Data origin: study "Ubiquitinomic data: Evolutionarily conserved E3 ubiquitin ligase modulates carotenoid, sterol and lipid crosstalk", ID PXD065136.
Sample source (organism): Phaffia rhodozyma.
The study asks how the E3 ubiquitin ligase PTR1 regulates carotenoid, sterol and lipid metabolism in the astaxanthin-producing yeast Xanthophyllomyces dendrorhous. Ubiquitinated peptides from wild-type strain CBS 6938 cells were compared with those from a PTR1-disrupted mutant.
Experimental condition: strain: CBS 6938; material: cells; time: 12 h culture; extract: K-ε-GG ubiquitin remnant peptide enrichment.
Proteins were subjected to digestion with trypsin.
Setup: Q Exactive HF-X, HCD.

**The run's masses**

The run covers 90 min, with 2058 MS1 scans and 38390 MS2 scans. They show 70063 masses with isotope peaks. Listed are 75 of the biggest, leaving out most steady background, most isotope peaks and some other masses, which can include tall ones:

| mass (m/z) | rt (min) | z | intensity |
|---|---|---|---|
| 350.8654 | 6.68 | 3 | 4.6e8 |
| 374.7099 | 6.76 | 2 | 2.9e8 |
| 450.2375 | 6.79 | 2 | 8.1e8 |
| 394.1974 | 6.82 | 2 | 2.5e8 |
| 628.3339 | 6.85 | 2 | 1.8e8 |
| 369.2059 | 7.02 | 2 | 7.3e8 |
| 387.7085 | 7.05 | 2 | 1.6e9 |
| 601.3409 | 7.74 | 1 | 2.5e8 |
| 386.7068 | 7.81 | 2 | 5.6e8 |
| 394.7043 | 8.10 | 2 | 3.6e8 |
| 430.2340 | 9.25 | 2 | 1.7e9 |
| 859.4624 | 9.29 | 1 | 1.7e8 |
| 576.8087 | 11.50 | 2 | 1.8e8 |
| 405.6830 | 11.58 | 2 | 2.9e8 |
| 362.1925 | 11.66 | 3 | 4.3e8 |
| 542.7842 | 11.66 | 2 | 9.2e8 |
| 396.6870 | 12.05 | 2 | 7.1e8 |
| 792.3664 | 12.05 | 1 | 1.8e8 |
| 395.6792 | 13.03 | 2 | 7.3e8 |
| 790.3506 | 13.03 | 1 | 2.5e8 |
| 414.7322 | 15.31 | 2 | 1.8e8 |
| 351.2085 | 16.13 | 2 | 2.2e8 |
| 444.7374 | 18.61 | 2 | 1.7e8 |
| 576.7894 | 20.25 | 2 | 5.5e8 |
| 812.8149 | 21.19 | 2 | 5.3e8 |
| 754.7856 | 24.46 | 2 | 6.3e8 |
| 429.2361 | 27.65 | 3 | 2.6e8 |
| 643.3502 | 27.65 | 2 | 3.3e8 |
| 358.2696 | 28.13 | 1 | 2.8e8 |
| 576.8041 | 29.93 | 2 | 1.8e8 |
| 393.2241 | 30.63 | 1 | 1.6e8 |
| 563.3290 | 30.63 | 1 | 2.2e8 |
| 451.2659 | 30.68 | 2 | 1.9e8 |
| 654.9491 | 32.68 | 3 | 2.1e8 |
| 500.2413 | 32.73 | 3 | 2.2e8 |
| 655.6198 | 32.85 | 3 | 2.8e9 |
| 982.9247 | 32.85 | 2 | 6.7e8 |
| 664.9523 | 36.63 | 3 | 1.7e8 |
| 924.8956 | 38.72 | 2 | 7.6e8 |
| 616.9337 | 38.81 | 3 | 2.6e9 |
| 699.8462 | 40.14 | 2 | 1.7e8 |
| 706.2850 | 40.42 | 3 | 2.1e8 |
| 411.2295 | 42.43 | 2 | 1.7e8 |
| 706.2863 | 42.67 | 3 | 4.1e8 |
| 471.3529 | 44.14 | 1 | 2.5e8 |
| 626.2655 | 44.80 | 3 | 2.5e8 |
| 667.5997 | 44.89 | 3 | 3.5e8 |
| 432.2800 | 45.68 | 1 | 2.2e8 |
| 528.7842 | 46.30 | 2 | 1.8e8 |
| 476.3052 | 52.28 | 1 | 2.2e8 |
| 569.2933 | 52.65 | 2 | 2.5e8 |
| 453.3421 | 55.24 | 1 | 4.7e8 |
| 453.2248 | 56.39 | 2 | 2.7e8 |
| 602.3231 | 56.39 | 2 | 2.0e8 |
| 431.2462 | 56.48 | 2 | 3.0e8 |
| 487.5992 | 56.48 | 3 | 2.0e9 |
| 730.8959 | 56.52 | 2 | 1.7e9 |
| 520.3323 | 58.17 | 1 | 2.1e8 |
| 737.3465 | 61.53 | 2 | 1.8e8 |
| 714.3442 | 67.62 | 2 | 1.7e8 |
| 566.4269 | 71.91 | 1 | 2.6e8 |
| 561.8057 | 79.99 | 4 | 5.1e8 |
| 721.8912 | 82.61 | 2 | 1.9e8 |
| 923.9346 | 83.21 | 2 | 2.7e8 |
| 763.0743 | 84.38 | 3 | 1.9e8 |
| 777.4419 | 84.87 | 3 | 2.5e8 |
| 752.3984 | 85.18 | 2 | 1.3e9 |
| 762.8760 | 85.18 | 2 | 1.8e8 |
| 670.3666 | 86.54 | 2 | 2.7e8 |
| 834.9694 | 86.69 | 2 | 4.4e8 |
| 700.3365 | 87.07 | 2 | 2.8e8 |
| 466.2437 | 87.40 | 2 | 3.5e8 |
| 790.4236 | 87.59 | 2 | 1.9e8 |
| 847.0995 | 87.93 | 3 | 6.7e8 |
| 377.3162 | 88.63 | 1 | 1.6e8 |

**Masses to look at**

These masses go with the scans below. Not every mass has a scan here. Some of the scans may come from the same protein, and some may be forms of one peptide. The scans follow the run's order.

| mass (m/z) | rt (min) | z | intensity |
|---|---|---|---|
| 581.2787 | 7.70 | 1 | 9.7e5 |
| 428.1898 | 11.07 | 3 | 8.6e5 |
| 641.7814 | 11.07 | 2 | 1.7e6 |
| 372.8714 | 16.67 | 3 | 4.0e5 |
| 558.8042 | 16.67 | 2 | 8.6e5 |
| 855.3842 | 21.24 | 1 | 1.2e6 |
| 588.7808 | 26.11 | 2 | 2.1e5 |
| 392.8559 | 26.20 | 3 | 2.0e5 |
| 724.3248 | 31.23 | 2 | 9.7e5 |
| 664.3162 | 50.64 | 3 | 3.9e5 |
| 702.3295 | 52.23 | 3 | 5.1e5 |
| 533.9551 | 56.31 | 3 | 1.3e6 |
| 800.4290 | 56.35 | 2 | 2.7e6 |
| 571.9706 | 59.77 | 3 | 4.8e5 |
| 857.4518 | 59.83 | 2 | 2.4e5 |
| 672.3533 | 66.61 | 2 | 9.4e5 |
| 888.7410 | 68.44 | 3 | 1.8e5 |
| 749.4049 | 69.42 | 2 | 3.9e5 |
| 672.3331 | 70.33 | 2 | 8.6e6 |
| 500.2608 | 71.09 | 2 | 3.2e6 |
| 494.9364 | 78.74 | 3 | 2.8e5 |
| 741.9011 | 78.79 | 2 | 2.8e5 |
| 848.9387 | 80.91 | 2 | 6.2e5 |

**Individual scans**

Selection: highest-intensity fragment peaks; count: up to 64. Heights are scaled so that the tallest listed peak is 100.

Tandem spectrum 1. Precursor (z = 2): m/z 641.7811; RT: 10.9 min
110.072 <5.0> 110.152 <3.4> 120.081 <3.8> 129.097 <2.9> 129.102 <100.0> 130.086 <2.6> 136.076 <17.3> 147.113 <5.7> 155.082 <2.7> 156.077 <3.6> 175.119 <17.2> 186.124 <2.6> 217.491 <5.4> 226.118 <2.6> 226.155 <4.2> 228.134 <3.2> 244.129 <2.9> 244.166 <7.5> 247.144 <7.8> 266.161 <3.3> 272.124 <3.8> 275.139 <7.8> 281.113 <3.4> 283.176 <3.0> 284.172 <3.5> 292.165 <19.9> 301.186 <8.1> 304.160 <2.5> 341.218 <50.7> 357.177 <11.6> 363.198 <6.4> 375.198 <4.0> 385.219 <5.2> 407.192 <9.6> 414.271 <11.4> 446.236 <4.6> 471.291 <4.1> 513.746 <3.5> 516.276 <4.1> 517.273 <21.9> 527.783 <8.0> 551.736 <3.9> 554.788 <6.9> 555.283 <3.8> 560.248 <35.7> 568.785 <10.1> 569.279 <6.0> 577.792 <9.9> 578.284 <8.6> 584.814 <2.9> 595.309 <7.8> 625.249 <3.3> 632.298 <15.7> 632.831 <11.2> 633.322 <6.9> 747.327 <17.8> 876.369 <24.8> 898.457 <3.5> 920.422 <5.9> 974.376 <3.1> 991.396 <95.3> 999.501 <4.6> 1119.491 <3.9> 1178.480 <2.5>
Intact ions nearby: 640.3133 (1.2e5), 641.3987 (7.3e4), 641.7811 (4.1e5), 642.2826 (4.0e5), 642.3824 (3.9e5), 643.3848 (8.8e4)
Labelled peaks: 991.396 -> y9 | 560.248 -> y10++ | 876.369 -> y8 | 517.273 -> y5 | 292.165 -> b2 | 747.327 -> y7 | 136.076 -> immonium Y | 175.119 -> y1 | 632.298 -> y6 | 407.192 -> b3 | 275.139 -> b2-NH3 | 446.236 -> y4 | 375.198 -> y3 | 551.736 -> y10-NH3++ | 1119.491 -> y10 | 272.124 -> int AAE | 974.376 -> y9-NH3 | 244.129 -> int KD | 304.160 -> y2
Proposed peptides: {"YKDEDDAAAER": "99%"}
Source protein: Transcriptional coregulator SSA1 (A0A0F7SQV1, Phaffia rhodozyma)

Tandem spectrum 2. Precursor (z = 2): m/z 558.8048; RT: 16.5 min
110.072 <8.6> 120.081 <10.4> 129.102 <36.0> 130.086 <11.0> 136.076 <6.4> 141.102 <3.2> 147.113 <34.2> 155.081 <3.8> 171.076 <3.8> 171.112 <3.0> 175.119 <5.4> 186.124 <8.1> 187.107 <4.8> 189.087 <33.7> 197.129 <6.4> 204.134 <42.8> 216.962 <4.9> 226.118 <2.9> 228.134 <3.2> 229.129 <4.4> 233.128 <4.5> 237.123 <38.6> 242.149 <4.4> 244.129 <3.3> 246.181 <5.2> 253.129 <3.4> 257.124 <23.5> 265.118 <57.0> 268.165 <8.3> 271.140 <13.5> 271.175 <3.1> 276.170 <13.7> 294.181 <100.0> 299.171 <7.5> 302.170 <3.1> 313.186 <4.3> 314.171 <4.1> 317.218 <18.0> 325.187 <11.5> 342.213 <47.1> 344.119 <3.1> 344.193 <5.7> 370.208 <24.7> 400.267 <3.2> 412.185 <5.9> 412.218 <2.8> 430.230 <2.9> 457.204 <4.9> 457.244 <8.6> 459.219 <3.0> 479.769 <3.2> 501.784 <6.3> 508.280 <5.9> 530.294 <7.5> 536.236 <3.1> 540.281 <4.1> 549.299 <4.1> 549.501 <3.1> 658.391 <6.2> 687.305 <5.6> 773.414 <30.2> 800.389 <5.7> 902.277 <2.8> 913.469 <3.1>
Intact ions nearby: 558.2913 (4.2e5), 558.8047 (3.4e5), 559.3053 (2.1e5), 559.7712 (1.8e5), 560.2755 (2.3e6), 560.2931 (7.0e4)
Labelled peaks: 204.134 -> y2 | 129.102 -> y1-H2O | 147.113 -> y1 | 773.414 -> y7 | 317.218 -> y3 | 130.086 -> y1-NH3 | 457.244 -> b7++ | 186.124 -> y2-H2O | 658.391 -> y6 | 508.280 -> y8++ | 344.193 -> b2 | 800.389 -> b6 | 687.305 -> b5 | 457.204 -> int DNNL | 187.107 -> y2-NH3 | 913.469 -> b7 | 344.119 -> int DNN | 459.219 -> b3
Proposed peptides: {"TK[+114.0429]DNNLLGK": "99%"}
Source protein: Transcriptional coregulator SSA1 (A0A0F7SQV1, Phaffia rhodozyma)

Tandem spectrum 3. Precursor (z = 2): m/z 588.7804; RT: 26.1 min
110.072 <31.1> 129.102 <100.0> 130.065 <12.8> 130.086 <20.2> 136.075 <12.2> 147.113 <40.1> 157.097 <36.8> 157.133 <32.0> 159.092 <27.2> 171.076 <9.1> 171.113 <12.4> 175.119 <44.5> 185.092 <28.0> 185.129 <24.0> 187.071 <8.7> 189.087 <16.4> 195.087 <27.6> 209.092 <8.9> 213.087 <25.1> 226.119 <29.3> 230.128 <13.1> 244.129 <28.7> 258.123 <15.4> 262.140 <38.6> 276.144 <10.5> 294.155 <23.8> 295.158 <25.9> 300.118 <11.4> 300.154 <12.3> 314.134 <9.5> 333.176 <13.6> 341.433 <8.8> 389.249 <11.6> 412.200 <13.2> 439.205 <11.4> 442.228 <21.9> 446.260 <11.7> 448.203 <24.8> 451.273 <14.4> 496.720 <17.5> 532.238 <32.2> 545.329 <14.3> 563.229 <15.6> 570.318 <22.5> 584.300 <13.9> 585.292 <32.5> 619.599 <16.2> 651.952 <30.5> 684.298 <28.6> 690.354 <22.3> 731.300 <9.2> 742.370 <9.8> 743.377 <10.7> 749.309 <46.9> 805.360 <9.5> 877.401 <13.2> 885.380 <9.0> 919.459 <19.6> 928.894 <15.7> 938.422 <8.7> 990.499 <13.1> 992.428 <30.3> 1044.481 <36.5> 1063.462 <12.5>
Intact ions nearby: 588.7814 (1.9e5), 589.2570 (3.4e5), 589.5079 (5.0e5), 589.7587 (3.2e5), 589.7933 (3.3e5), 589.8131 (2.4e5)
Labelled peaks: 129.102 -> y1-H2O | 749.309 -> y6 | 147.113 -> y1 | 262.140 -> y2 | 532.238 -> y9++ | 157.133 -> a2 | 992.428 -> y8 | 244.129 -> y2-H2O | 159.092 -> immonium W | 448.203 -> y4 | 185.129 -> b2 | 130.086 -> y1-NH3 | 496.720 -> y8++ | 563.229 -> y5 | 877.401 -> y7 | 1063.462 -> y9 | 300.154 -> b3 | 439.205 -> y7++ | 731.300 -> y6-H2O
Proposed peptides: {"LADKWDGEDK": "99%"}
Source protein: Transcriptional coregulator SSA1 (A0A0F7SQV1, Phaffia rhodozyma)

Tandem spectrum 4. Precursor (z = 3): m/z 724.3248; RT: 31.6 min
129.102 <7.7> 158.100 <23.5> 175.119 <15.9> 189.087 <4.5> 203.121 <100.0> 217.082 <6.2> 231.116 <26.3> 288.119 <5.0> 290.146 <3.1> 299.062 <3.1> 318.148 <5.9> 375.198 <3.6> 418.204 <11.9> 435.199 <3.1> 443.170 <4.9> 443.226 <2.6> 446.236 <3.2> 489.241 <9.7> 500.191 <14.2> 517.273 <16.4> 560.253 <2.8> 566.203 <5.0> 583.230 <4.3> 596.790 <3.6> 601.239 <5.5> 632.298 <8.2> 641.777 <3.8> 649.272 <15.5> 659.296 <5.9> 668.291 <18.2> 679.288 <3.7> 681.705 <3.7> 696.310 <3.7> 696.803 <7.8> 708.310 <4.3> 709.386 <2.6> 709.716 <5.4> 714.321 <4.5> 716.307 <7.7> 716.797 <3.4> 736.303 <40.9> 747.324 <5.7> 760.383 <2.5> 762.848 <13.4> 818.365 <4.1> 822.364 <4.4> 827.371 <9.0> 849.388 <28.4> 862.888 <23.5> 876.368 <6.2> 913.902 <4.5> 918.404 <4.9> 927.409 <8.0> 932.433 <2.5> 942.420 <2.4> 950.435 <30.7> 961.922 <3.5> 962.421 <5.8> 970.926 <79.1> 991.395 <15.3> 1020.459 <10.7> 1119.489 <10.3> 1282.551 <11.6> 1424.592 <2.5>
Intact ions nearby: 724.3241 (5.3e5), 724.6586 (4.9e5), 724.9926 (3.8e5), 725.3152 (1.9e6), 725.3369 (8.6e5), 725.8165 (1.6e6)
Against scan 1, the neutral mass is about 888.40 Da heavier. The peaks in common include that scan's y4, y5, y6, y7, y8, y9, y10 and y10++.
Labelled peaks: 203.121 -> a2 | 970.926 -> y16++ | 231.116 -> b2 | 862.888 -> y14++ | 517.273 -> y5 | 175.119 -> y1 | 991.395 -> y9 | 762.848 -> y12++ | 1282.551 -> y11 | 1020.459 -> y17++ | 1119.489 -> y10 | 827.371 -> y13++ | 632.298 -> y6 | 927.409 -> y15++ | 217.082 -> int SE | 876.368 -> y8 | 318.148 -> b3 | 962.421 -> y16-NH3++ | 747.324 -> y7 | 288.119 -> int SEA | 918.404 -> y15-H2O++ | 189.087 -> int SE-CO | 818.365 -> y13-H2O++ | 641.777 -> y11++ | 375.198 -> y3 | 961.922 -> y16-H2O++ | 446.236 -> y4 | 560.253 -> y10++ | 443.226 -> int AEK[+114.0429]
Proposed peptides: {"MVSEAEK[+114.0429]YKDEDDAAAER": "99%"}
Source protein: Transcriptional coregulator SSA1 (A0A0F7SQV1, Phaffia rhodozyma)

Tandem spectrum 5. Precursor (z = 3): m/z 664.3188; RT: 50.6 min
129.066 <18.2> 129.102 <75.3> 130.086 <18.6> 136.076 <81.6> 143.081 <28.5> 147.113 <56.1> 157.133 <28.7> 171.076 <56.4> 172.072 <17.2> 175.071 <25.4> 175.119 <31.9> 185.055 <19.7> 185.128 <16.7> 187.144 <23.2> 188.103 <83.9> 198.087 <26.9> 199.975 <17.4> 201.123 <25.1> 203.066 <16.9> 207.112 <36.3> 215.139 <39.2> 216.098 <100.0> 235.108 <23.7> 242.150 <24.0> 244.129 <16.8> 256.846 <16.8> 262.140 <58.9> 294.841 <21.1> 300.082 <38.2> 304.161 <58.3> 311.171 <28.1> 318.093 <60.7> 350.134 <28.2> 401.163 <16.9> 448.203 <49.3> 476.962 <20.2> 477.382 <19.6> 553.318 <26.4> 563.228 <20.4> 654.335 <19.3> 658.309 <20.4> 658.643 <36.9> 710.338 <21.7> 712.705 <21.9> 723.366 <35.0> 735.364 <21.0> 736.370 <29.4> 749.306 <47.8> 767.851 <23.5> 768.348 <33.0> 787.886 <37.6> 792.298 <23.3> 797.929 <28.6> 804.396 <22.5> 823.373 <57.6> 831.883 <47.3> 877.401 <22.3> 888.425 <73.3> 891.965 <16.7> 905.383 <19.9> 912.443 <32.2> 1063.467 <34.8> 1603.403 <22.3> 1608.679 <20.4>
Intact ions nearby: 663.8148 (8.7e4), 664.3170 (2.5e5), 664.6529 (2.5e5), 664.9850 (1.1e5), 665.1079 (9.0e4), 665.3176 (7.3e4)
Compared with scan 3, the neutral mass is about 814.39 Da heavier. Shared peaks include scan 3's y1, y2, y4, y5, y6, y7 and y9.
Labelled peaks: 216.098 -> b2 | 188.103 -> a2 | 129.102 -> y1-H2O | 888.425 -> y15++ | 262.140 -> y2 | 823.373 -> y14-NH3++ | 147.113 -> y1 | 448.203 -> y4 | 749.306 -> y6 | 831.883 -> y14++ | 658.643 -> parent-NH3+++ | 1063.467 -> y9 | 768.348 -> y13++ M+1 | 311.171 -> b3-H2O | 198.087 -> b2-H2O | 767.851 -> y13++ | 877.401 -> y7 | 710.338 -> y12++ | 563.228 -> y5 | 658.309 -> parent-H2O+++ | 130.086 -> y1-NH3 | 244.129 -> y2-H2O
Proposed peptides: {"NTLQDDKLADKWDGEDK": "99%"}
Source protein: Transcriptional coregulator SSA1 (A0A0F7SQV1, Phaffia rhodozyma)

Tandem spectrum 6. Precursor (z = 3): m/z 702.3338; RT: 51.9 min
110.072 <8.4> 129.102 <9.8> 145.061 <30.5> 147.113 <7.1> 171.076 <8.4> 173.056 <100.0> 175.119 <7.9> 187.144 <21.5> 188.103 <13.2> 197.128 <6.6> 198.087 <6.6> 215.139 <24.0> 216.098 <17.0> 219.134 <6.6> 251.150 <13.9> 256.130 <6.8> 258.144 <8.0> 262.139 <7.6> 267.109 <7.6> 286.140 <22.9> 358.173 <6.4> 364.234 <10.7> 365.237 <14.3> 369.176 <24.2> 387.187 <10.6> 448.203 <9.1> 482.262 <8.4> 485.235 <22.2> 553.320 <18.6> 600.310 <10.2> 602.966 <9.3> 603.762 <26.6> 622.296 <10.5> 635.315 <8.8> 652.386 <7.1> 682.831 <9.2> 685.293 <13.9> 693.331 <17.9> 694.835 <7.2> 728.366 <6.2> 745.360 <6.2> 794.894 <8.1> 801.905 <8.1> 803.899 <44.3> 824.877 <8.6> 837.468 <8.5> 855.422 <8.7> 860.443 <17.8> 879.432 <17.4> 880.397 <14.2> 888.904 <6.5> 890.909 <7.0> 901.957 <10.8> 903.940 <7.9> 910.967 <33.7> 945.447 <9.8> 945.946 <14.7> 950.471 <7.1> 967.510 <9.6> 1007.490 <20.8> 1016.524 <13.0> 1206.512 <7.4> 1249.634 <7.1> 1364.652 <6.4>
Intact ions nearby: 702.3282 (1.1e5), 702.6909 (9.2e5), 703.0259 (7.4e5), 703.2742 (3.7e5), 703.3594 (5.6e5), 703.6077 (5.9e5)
Compared with scan 5, the neutral mass is about 114.05 Da heavier. Shared peaks include that scan's b2, y1, y2 and y4. Shifted by that mass, divided by the ion's charge: that scan's y13++ to 824.877, y14++ to 888.904, y15++ to 945.447.
Labelled peaks: 216.098 -> b2 | 945.946 -> y15++ M+1 | 880.397 -> y14-NH3++ | 188.103 -> a2 | 129.102 -> y1-H2O | 945.447 -> y15++ | 448.203 -> y4 | 824.877 -> y13++ | 262.139 -> y2 | 147.113 -> y1 | 198.087 -> b2-H2O | 888.904 -> y14++
Proposed peptides: {"NTLQDDKLADK[+114.0429]WDGEDK": "75%", "NTLQDDK[+114.0429]LADKWDGEDK": "15%"}
The fragments leave the site open.
Source protein: Transcriptional coregulator SSA1 (A0A0F7SQV1, Phaffia rhodozyma)

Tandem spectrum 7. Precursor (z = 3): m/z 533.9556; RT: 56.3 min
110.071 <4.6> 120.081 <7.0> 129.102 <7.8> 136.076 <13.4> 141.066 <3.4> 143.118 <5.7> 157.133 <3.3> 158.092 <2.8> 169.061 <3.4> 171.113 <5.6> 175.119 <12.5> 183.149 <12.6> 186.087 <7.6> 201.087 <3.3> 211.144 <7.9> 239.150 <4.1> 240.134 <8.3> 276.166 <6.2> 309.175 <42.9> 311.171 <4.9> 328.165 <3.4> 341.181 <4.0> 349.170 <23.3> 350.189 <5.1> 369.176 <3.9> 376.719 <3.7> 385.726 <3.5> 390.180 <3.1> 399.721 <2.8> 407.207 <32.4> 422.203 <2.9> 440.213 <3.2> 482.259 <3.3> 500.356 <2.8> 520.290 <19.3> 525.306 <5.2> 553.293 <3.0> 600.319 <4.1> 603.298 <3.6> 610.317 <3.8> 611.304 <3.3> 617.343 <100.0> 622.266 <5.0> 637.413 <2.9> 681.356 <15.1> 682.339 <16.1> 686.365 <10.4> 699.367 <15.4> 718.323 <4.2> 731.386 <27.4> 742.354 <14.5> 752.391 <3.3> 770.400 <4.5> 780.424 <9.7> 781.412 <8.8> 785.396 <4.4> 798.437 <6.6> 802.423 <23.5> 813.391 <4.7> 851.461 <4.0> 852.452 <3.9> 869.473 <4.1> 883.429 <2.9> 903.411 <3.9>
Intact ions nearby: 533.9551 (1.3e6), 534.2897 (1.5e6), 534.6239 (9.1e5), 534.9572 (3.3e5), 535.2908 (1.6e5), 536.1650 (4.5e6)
Labelled peaks: 617.343 -> y5 | 309.175 -> y5++ | 407.207 -> y3 | 731.386 -> y6 | 802.423 -> y7 | 520.290 -> y4 | 682.339 -> b6-NH3 | 699.367 -> b6 | 681.356 -> b6-H2O | 183.149 -> int PI-CO | 175.119 -> y1 | 780.424 -> b7-H2O | 781.412 -> b7-NH3 | 240.134 -> b2-NH3 | 211.144 -> int PI | 186.087 -> int AN | 120.081 -> b2-H2O++ | 798.437 -> b7 | 276.166 -> y2 | 143.118 -> int AV-CO | 171.113 -> int AV | 350.189 -> b6++ | 785.396 -> y7-NH3 | 869.473 -> b8 | 600.319 -> y5-NH3 | 239.150 -> b2-H2O | 851.461 -> b8-H2O | 341.181 -> b6-H2O++ | 369.176 -> b3-NH3 | 852.452 -> b8-NH3 | 610.317 -> b5-H2O | 482.259 -> b4-NH3 | 611.304 -> b5-NH3 | 201.087 -> int EA | 390.180 -> y3-NH3 | 399.721 -> b7++ | 158.092 -> y1-NH3
Proposed peptides: {"QKELEAVANPIMTR": "99%"}
Source protein: Transcriptional coregulator SSA1 (A0A0F7SQV1, Phaffia rhodozyma)

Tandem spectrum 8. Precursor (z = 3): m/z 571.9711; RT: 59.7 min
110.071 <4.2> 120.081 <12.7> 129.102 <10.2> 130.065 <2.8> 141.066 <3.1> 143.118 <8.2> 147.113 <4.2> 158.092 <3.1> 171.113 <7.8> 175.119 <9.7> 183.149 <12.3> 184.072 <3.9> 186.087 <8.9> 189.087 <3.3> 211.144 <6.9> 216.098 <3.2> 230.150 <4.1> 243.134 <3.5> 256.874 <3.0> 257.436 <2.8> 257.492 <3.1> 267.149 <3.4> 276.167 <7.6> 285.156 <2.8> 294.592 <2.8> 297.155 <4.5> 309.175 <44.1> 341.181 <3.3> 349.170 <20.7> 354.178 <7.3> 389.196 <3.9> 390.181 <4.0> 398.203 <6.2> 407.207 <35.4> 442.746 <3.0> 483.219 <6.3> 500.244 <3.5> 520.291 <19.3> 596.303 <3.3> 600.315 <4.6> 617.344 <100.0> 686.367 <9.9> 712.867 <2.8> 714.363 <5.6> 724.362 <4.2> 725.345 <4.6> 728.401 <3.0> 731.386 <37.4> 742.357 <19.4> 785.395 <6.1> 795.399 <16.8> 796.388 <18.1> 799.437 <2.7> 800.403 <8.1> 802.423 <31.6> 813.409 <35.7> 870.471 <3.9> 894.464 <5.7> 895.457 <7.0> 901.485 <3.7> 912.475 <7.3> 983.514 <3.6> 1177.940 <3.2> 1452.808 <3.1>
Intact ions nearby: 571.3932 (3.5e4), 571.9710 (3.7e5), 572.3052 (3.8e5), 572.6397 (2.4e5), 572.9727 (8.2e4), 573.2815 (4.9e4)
Compared with scan 7, the neutral mass is about 114.05 Da heavier. Shared peaks include scan 7's y1, y2, y3, y4, y5, y5++, y6 and y7. Shifted by that mass: scan 7's b6 to 813.409, b7 to 912.475, b8 to 983.514.
Labelled peaks: 617.344 -> y5 | 309.175 -> y5++ | 731.386 -> y6 | 813.409 -> b6 | 407.207 -> y3 | 802.423 -> y7 | 520.291 -> y4 | 796.388 -> b6-NH3 | 795.399 -> b6-H2O | 183.149 -> int PI-CO | 175.119 -> y1 | 186.087 -> int AN | 143.118 -> int AV-CO | 171.113 -> int AV | 276.167 -> y2 | 912.475 -> b7 | 354.178 -> b2-NH3 | 895.457 -> b7-NH3 | 211.144 -> int PI | 483.219 -> b3-NH3 | 398.203 -> b6-H2O++ | 785.395 -> y7-NH3 | 894.464 -> b7-H2O | 714.363 -> y6-NH3 | 600.315 -> y5-NH3 | 725.345 -> b5-NH3 | 724.362 -> b5-H2O | 390.181 -> y3-NH3 | 389.196 -> y3-H2O | 901.485 -> y8 | 983.514 -> b8 | 500.244 -> b3 | 243.134 -> int EL | 596.303 -> b4-NH3 | 158.092 -> y1-NH3 | 285.156 -> int VAN
Proposed peptides: {"QK[+114.0429]ELEAVANPIMTR": "99%"}
Source protein: Transcriptional coregulator SSA1 (A0A0F7SQV1, Phaffia rhodozyma)

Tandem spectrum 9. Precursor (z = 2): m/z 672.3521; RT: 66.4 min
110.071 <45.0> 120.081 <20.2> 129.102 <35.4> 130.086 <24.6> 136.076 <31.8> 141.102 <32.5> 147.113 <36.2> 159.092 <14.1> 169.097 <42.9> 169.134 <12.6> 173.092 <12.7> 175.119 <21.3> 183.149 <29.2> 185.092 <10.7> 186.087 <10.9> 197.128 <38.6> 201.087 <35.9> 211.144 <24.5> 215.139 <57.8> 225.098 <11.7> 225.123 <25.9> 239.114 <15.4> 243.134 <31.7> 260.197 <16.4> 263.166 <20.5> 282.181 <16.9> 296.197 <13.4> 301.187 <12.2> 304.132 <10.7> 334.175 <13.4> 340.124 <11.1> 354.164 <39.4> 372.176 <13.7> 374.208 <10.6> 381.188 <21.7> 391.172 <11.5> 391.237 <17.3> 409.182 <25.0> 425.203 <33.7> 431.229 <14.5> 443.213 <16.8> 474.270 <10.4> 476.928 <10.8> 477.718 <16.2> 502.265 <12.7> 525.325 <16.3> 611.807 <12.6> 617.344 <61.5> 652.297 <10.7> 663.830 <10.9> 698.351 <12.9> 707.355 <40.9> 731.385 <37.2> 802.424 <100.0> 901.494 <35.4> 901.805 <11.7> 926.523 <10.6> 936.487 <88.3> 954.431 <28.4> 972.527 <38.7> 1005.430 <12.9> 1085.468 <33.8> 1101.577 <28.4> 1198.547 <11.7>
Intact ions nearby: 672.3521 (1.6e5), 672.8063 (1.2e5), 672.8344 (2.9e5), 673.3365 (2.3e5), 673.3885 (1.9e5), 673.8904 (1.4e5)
Against scan 7, the neutral mass is about 256.16 Da lighter. Recurring here: scan 7's y1, y5, y6 and y7. Moved by the same mass: that scan's b6 to 443.213 (b4 here).
Labelled peaks: 802.424 -> y7 | 617.344 -> y5 | 215.139 -> a2 | 354.164 -> b3-H2O | 972.527 -> y9 | 731.385 -> y6 | 901.494 -> y8 | 425.203 -> b4-H2O | 243.134 -> b2 | 1101.577 -> y10 | 225.123 -> b2-H2O | 175.119 -> y1 | 443.213 -> b4 | 372.176 -> b3
Proposed peptides: {"ELEAVANPIMTR": "99%"}
Source protein: Transcriptional coregulator SSA1 (A0A0F7SQV1, Phaffia rhodozyma)

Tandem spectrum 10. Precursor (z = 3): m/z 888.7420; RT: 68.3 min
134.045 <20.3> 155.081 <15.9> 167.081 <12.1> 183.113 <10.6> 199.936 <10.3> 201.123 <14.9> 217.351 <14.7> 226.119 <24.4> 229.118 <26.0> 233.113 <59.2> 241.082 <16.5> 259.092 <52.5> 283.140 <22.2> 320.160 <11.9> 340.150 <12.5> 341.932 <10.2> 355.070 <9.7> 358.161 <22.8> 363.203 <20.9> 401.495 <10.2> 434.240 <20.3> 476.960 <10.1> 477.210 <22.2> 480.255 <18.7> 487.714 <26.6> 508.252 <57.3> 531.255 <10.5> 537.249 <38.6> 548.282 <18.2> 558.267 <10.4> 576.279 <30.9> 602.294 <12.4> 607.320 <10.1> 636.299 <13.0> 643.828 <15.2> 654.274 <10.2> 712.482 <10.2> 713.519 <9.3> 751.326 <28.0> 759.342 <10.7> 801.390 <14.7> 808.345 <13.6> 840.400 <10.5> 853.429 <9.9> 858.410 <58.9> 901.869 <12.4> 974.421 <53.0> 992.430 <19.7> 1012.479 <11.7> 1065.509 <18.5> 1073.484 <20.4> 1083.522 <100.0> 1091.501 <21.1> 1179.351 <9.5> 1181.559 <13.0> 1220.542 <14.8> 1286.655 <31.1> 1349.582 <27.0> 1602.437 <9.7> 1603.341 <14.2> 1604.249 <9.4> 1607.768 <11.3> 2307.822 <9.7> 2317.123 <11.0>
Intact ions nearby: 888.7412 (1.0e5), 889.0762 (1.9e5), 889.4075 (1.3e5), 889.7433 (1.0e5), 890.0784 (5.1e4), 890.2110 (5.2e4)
Labelled peaks: 1083.522 -> b14 | 233.113 -> y2 | 858.410 -> b11 | 576.279 -> b7 | 226.119 -> int GAP | 358.161 -> int VEE | 283.140 -> int GGAP | 363.203 -> int APPP | 134.045 -> y1 | 434.240 -> int PPPAA | 1065.509 -> b14-H2O | 548.282 -> a7 | 340.150 -> int VEE-H2O | 320.160 -> b3 | 1012.479 -> b13 | 840.400 -> b11-H2O | 558.267 -> b7-H2O
Proposed peptides: {"VYGAGGAPGGAPGAPPPAASDDGPSVEEVD": "60%"}
Source protein: Transcriptional coregulator SSA1 (A0A0F7SQV1, Phaffia rhodozyma), if the peptide is right

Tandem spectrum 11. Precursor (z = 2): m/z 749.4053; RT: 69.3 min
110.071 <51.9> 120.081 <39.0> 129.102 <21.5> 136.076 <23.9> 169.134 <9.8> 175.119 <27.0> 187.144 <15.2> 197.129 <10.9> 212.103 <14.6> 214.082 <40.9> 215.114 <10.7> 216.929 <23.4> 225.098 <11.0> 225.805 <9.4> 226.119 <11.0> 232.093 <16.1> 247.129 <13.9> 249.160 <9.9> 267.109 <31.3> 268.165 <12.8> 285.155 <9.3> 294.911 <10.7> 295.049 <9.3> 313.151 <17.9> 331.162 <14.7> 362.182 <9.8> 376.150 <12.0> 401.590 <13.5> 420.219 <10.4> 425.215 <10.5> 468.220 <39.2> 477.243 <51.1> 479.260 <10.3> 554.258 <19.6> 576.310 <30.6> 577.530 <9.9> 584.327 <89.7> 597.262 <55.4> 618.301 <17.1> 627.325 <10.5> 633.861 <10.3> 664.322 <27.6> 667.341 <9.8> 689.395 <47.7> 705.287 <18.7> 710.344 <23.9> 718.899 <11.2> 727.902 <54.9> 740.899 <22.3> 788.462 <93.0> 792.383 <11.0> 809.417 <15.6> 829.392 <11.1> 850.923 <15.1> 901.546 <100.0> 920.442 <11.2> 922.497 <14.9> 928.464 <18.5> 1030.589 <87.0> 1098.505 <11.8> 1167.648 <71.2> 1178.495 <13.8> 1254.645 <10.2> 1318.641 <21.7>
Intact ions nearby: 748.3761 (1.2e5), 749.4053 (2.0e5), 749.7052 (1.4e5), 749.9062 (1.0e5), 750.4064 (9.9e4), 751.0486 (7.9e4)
Labelled peaks: 901.546 -> y9 | 788.462 -> y8 | 584.327 -> y11++ | 1030.589 -> y10 | 1167.648 -> y11 | 597.262 -> b5 | 110.071 -> immonium H | 477.243 -> y5 | 689.395 -> y7 | 214.082 -> b2-H2O | 468.220 -> b4 | 267.109 -> int HE | 576.310 -> y6 | 175.119 -> y1 | 710.344 -> b6 | 313.151 -> b3-H2O | 232.093 -> b2 | 809.417 -> b7 | 922.497 -> b8 | 331.162 -> b3 | 420.219 -> y4 | 479.260 -> int VHEI | 633.861 -> y12++
Proposed peptides: {"[+43.0058]-STVHEIVLVGGSTR": "85%"}
Source protein: Transcriptional coregulator SSA1 (A0A0F7SQV1, Phaffia rhodozyma)

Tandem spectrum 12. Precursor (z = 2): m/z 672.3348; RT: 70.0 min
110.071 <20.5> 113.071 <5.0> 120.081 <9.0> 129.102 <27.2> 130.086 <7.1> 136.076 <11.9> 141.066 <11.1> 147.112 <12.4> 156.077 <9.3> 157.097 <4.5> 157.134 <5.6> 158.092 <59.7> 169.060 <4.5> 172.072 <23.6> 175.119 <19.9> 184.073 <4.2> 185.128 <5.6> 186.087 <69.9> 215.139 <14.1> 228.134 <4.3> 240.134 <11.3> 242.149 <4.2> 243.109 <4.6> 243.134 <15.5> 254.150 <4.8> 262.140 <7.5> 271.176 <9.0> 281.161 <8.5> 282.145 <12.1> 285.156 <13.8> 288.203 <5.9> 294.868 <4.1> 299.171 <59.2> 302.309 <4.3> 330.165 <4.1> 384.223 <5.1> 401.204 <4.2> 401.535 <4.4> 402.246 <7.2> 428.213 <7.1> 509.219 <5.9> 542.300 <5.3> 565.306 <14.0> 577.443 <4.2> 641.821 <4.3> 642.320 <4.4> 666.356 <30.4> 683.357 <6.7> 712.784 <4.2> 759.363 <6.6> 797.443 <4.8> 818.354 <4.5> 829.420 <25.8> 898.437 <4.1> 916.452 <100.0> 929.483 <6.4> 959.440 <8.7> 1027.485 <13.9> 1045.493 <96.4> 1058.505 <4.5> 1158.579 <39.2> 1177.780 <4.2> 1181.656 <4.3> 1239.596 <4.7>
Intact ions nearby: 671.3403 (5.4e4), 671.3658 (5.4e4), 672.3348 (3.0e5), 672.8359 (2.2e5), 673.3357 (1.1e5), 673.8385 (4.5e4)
Labelled peaks: 916.452 -> y7 | 1045.493 -> y8 | 186.087 -> b2 | 158.092 -> a2 | 299.171 -> b3 | 1158.579 -> y9 | 666.356 -> y5 | 829.420 -> y6 | 175.119 -> y1 | 243.134 -> int LE | 215.139 -> int LE-CO | 565.306 -> y4 | 1027.485 -> y8-H2O | 282.145 -> b3-NH3 | 136.076 -> immonium Y | 271.176 -> a3 | 281.161 -> b3-H2O | 402.246 -> y3 | 428.213 -> b4 | 288.203 -> y2 | 157.134 -> int AL-CO | 185.128 -> int AL | 169.060 -> b2-NH3 | 228.134 -> int NL | 401.204 -> int ALES | 330.165 -> int LES | 898.437 -> y7-H2O
Proposed peptides: {"NALESYTYNLR": "99%"}
Source protein: Transcriptional coregulator SSA1 (A0A0F7SQV1, Phaffia rhodozyma)

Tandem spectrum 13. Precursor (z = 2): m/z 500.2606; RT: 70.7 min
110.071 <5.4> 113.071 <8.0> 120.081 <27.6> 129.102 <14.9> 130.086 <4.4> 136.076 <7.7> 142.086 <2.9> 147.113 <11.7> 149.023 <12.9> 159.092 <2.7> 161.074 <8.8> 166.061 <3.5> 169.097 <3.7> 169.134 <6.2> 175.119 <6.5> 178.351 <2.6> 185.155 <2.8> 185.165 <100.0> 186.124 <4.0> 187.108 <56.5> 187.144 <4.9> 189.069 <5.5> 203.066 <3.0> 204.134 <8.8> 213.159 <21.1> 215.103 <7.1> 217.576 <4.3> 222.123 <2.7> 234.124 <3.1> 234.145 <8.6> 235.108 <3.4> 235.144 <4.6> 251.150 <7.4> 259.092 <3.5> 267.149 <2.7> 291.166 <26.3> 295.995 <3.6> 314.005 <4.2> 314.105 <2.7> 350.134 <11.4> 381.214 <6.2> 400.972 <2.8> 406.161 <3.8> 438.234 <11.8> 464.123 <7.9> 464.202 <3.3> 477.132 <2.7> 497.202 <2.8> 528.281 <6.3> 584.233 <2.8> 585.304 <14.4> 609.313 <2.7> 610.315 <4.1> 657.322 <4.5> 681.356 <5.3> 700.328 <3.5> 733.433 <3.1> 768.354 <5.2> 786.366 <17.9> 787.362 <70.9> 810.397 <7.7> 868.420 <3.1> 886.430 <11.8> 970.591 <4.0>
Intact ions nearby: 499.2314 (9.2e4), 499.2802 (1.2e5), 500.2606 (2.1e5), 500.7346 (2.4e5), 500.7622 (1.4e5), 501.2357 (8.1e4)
Labelled peaks: 185.165 -> a2 | 787.362 -> y7 | 187.108 -> y2-NH3 | 120.081 -> immonium F | 291.166 -> y3 | 213.159 -> b2 | 129.102 -> y1-H2O | 585.304 -> y5 | 438.234 -> y4 | 886.430 -> y8 | 147.113 -> y1 | 350.134 -> int SDF | 204.134 -> y2 | 130.086 -> y1-NH3 | 186.124 -> y2-H2O | 700.328 -> y6 | 235.108 -> int FS | 868.420 -> y8-H2O | 203.066 -> int SD | 497.202 -> int SDFF
Proposed peptides: {"LVSDFFSGK": "99%"}
Source protein: Transcriptional coregulator SSA1 (A0A0F7SQV1, Phaffia rhodozyma)

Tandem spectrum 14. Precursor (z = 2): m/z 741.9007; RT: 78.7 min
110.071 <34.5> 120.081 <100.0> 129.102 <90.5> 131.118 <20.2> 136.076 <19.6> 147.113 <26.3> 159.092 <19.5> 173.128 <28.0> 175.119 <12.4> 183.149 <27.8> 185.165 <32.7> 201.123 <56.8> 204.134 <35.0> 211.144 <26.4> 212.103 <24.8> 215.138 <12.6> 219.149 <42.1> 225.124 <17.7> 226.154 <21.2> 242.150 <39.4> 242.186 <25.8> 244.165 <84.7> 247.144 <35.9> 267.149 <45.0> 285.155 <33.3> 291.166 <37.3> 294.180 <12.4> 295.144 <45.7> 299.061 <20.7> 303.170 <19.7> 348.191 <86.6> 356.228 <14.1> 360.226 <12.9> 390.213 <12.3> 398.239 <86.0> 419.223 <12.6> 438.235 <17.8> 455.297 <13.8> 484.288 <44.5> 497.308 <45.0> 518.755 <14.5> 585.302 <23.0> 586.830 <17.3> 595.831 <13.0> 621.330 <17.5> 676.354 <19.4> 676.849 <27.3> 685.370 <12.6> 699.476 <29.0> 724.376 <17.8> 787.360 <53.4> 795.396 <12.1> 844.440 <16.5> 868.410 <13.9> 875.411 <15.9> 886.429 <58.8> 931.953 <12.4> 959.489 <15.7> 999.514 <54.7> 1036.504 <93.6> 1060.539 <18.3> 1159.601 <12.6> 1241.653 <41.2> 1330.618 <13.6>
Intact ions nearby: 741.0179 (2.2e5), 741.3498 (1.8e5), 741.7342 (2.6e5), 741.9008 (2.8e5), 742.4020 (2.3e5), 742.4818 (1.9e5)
Compared with scan 13, the neutral mass is about 483.28 Da heavier. Shared peaks include that scan's y1, y2, y3, y4, y5, y7 and y8.
Labelled peaks: 120.081 -> immonium F | 129.102 -> y1-H2O | 886.429 -> y8 | 999.514 -> y9 | 787.360 -> y7 | 484.288 -> b3 | 1241.653 -> y10 | 242.150 -> b2 | 291.166 -> y3 | 204.134 -> y2 | 676.849 -> y11-NH3++ | 147.113 -> y1 | 585.302 -> y5 | 676.354 -> y11-H2O++ | 438.235 -> y4 | 225.124 -> b2-NH3 | 621.330 -> y10++ | 455.297 -> int K[+114.0429]LV
Proposed peptides: {"IQK[+114.0429]LVSDFFSGK": "99%"}
Source protein: Transcriptional coregulator SSA1 (A0A0F7SQV1, Phaffia rhodozyma)

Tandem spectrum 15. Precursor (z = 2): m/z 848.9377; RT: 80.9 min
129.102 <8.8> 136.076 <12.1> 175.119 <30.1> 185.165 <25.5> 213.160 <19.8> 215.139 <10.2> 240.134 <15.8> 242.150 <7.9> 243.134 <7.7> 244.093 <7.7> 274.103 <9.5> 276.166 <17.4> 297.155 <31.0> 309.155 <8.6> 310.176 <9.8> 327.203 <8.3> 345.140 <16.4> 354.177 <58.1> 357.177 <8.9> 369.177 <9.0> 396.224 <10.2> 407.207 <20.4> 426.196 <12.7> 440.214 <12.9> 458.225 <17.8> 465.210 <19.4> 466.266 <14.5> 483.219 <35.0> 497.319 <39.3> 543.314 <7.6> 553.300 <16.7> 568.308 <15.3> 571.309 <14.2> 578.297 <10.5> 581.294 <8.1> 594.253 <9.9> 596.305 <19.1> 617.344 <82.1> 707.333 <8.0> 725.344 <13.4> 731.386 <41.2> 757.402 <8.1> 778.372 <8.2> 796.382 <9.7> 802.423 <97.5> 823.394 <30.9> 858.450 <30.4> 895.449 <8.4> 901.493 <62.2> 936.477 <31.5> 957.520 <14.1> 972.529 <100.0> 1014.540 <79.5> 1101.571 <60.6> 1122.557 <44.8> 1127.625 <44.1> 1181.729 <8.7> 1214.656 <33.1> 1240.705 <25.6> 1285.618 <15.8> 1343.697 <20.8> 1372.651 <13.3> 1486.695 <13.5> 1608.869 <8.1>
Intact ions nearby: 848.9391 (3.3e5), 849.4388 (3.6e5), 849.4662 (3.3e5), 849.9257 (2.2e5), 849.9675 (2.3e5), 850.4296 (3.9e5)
Compared with scan 8, the neutral mass is about 17.03 Da lighter. The peaks in common include scan 8's y1, y2, y3, y5, y6, y7 and y8. Shifted by that mass: that scan's b3 to 483.219, b6 to 796.382, b7 to 895.449.
Labelled peaks: 972.529 -> y9 | 802.423 -> y7 | 617.344 -> y5 | 901.493 -> y8 | 1101.571 -> y10 | 354.177 -> b2 | 731.386 -> y6 | 483.219 -> b3 | 1214.656 -> y11 | 175.119 -> y1 | 1343.697 -> y12 | 407.207 -> y3 | 465.210 -> b3-H2O | 596.305 -> b4 | 276.166 -> y2 | 568.308 -> a4 | 725.344 -> b5 | 578.297 -> b4-H2O | 396.224 -> int ANPI | 215.139 -> int EL-CO | 796.382 -> b6 | 895.449 -> b7 | 778.372 -> b6-H2O | 707.333 -> b5-H2O | 242.150 -> int AVA | 243.134 -> int EL
Proposed peptides: {"[-17.0265]-QK[+114.0429]ELEAVANPIMTR": "99%"}
Source protein: Transcriptional coregulator SSA1 (A0A0F7SQV1, Phaffia rhodozyma)
Likely also present: VLNSYWINQDGVYK, charge 2, m/z 849.93; its peaks: 213.160 -> b2 | 310.176 -> y2 | 327.203 -> b3 | 466.266 -> y4 | 581.294 -> y5 | 823.394 -> y7 | 936.477 -> y8 | 1122.557 -> y9 | 1285.618 -> y10 | 1372.651 -> y11 | 1486.695 -> y12

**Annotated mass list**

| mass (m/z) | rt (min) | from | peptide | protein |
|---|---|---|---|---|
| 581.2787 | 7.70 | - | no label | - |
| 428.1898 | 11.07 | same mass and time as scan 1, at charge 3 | YKDEDDAAAER | Transcriptional coregulator SSA1 (A0A0F7SQV1) |
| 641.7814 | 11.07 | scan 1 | YKDEDDAAAER | Transcriptional coregulator SSA1 (A0A0F7SQV1) |
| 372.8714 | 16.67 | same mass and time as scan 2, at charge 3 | TK[+114.0429]DNNLLGK | Transcriptional coregulator SSA1 (A0A0F7SQV1) |
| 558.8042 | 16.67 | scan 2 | TK[+114.0429]DNNLLGK | Transcriptional coregulator SSA1 (A0A0F7SQV1) |
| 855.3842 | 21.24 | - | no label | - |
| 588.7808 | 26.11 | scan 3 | LADKWDGEDK | Transcriptional coregulator SSA1 (A0A0F7SQV1) |
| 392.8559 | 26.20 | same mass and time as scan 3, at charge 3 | LADKWDGEDK | Transcriptional coregulator SSA1 (A0A0F7SQV1) |
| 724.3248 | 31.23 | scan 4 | MVSEAEK[+114.0429]YKDEDDAAAER | Transcriptional coregulator SSA1 (A0A0F7SQV1) |
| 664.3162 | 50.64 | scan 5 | NTLQDDKLADKWDGEDK | Transcriptional coregulator SSA1 (A0A0F7SQV1) |
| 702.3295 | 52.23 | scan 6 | NTLQDDKLADK[+114.0429]WDGEDK (site uncertain) | Transcriptional coregulator SSA1 (A0A0F7SQV1) |
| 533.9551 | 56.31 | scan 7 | QKELEAVANPIMTR | Transcriptional coregulator SSA1 (A0A0F7SQV1) |
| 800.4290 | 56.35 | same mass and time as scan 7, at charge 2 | QKELEAVANPIMTR | Transcriptional coregulator SSA1 (A0A0F7SQV1) |
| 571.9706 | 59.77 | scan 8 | QK[+114.0429]ELEAVANPIMTR | Transcriptional coregulator SSA1 (A0A0F7SQV1) |
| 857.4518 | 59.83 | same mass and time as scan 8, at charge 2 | QK[+114.0429]ELEAVANPIMTR | Transcriptional coregulator SSA1 (A0A0F7SQV1) |
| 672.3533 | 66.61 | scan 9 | ELEAVANPIMTR | Transcriptional coregulator SSA1 (A0A0F7SQV1) |
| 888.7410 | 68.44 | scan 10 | VYGAGGAPGGAPGAPPPAASDDGPSVEEVD (uncertain) | Transcriptional coregulator SSA1 (A0A0F7SQV1), if the peptide is right |
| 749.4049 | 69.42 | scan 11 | [+43.0058]-STVHEIVLVGGSTR | Transcriptional coregulator SSA1 (A0A0F7SQV1) |
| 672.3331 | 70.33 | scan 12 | NALESYTYNLR | Transcriptional coregulator SSA1 (A0A0F7SQV1) |
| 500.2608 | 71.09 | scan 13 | LVSDFFSGK | Transcriptional coregulator SSA1 (A0A0F7SQV1) |
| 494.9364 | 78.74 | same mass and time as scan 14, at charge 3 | IQK[+114.0429]LVSDFFSGK | Transcriptional coregulator SSA1 (A0A0F7SQV1) |
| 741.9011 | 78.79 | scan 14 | IQK[+114.0429]LVSDFFSGK | Transcriptional coregulator SSA1 (A0A0F7SQV1) |
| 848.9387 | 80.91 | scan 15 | [-17.0265]-QK[+114.0429]ELEAVANPIMTR | Transcriptional coregulator SSA1 (A0A0F7SQV1) |

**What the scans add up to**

- Scans 1, 2, 3, 4, 5, 6, 7, 8, 9, 11, 12, 13, 14 and 15: 11 peptides of Transcriptional coregulator SSA1 (A0A0F7SQV1, Phaffia rhodozyma). These scans cover residues 329-342, 346-357, 450-458, 518-535, 540-567 and 596-609 of its 639 residues. Scan 10 may belong here too.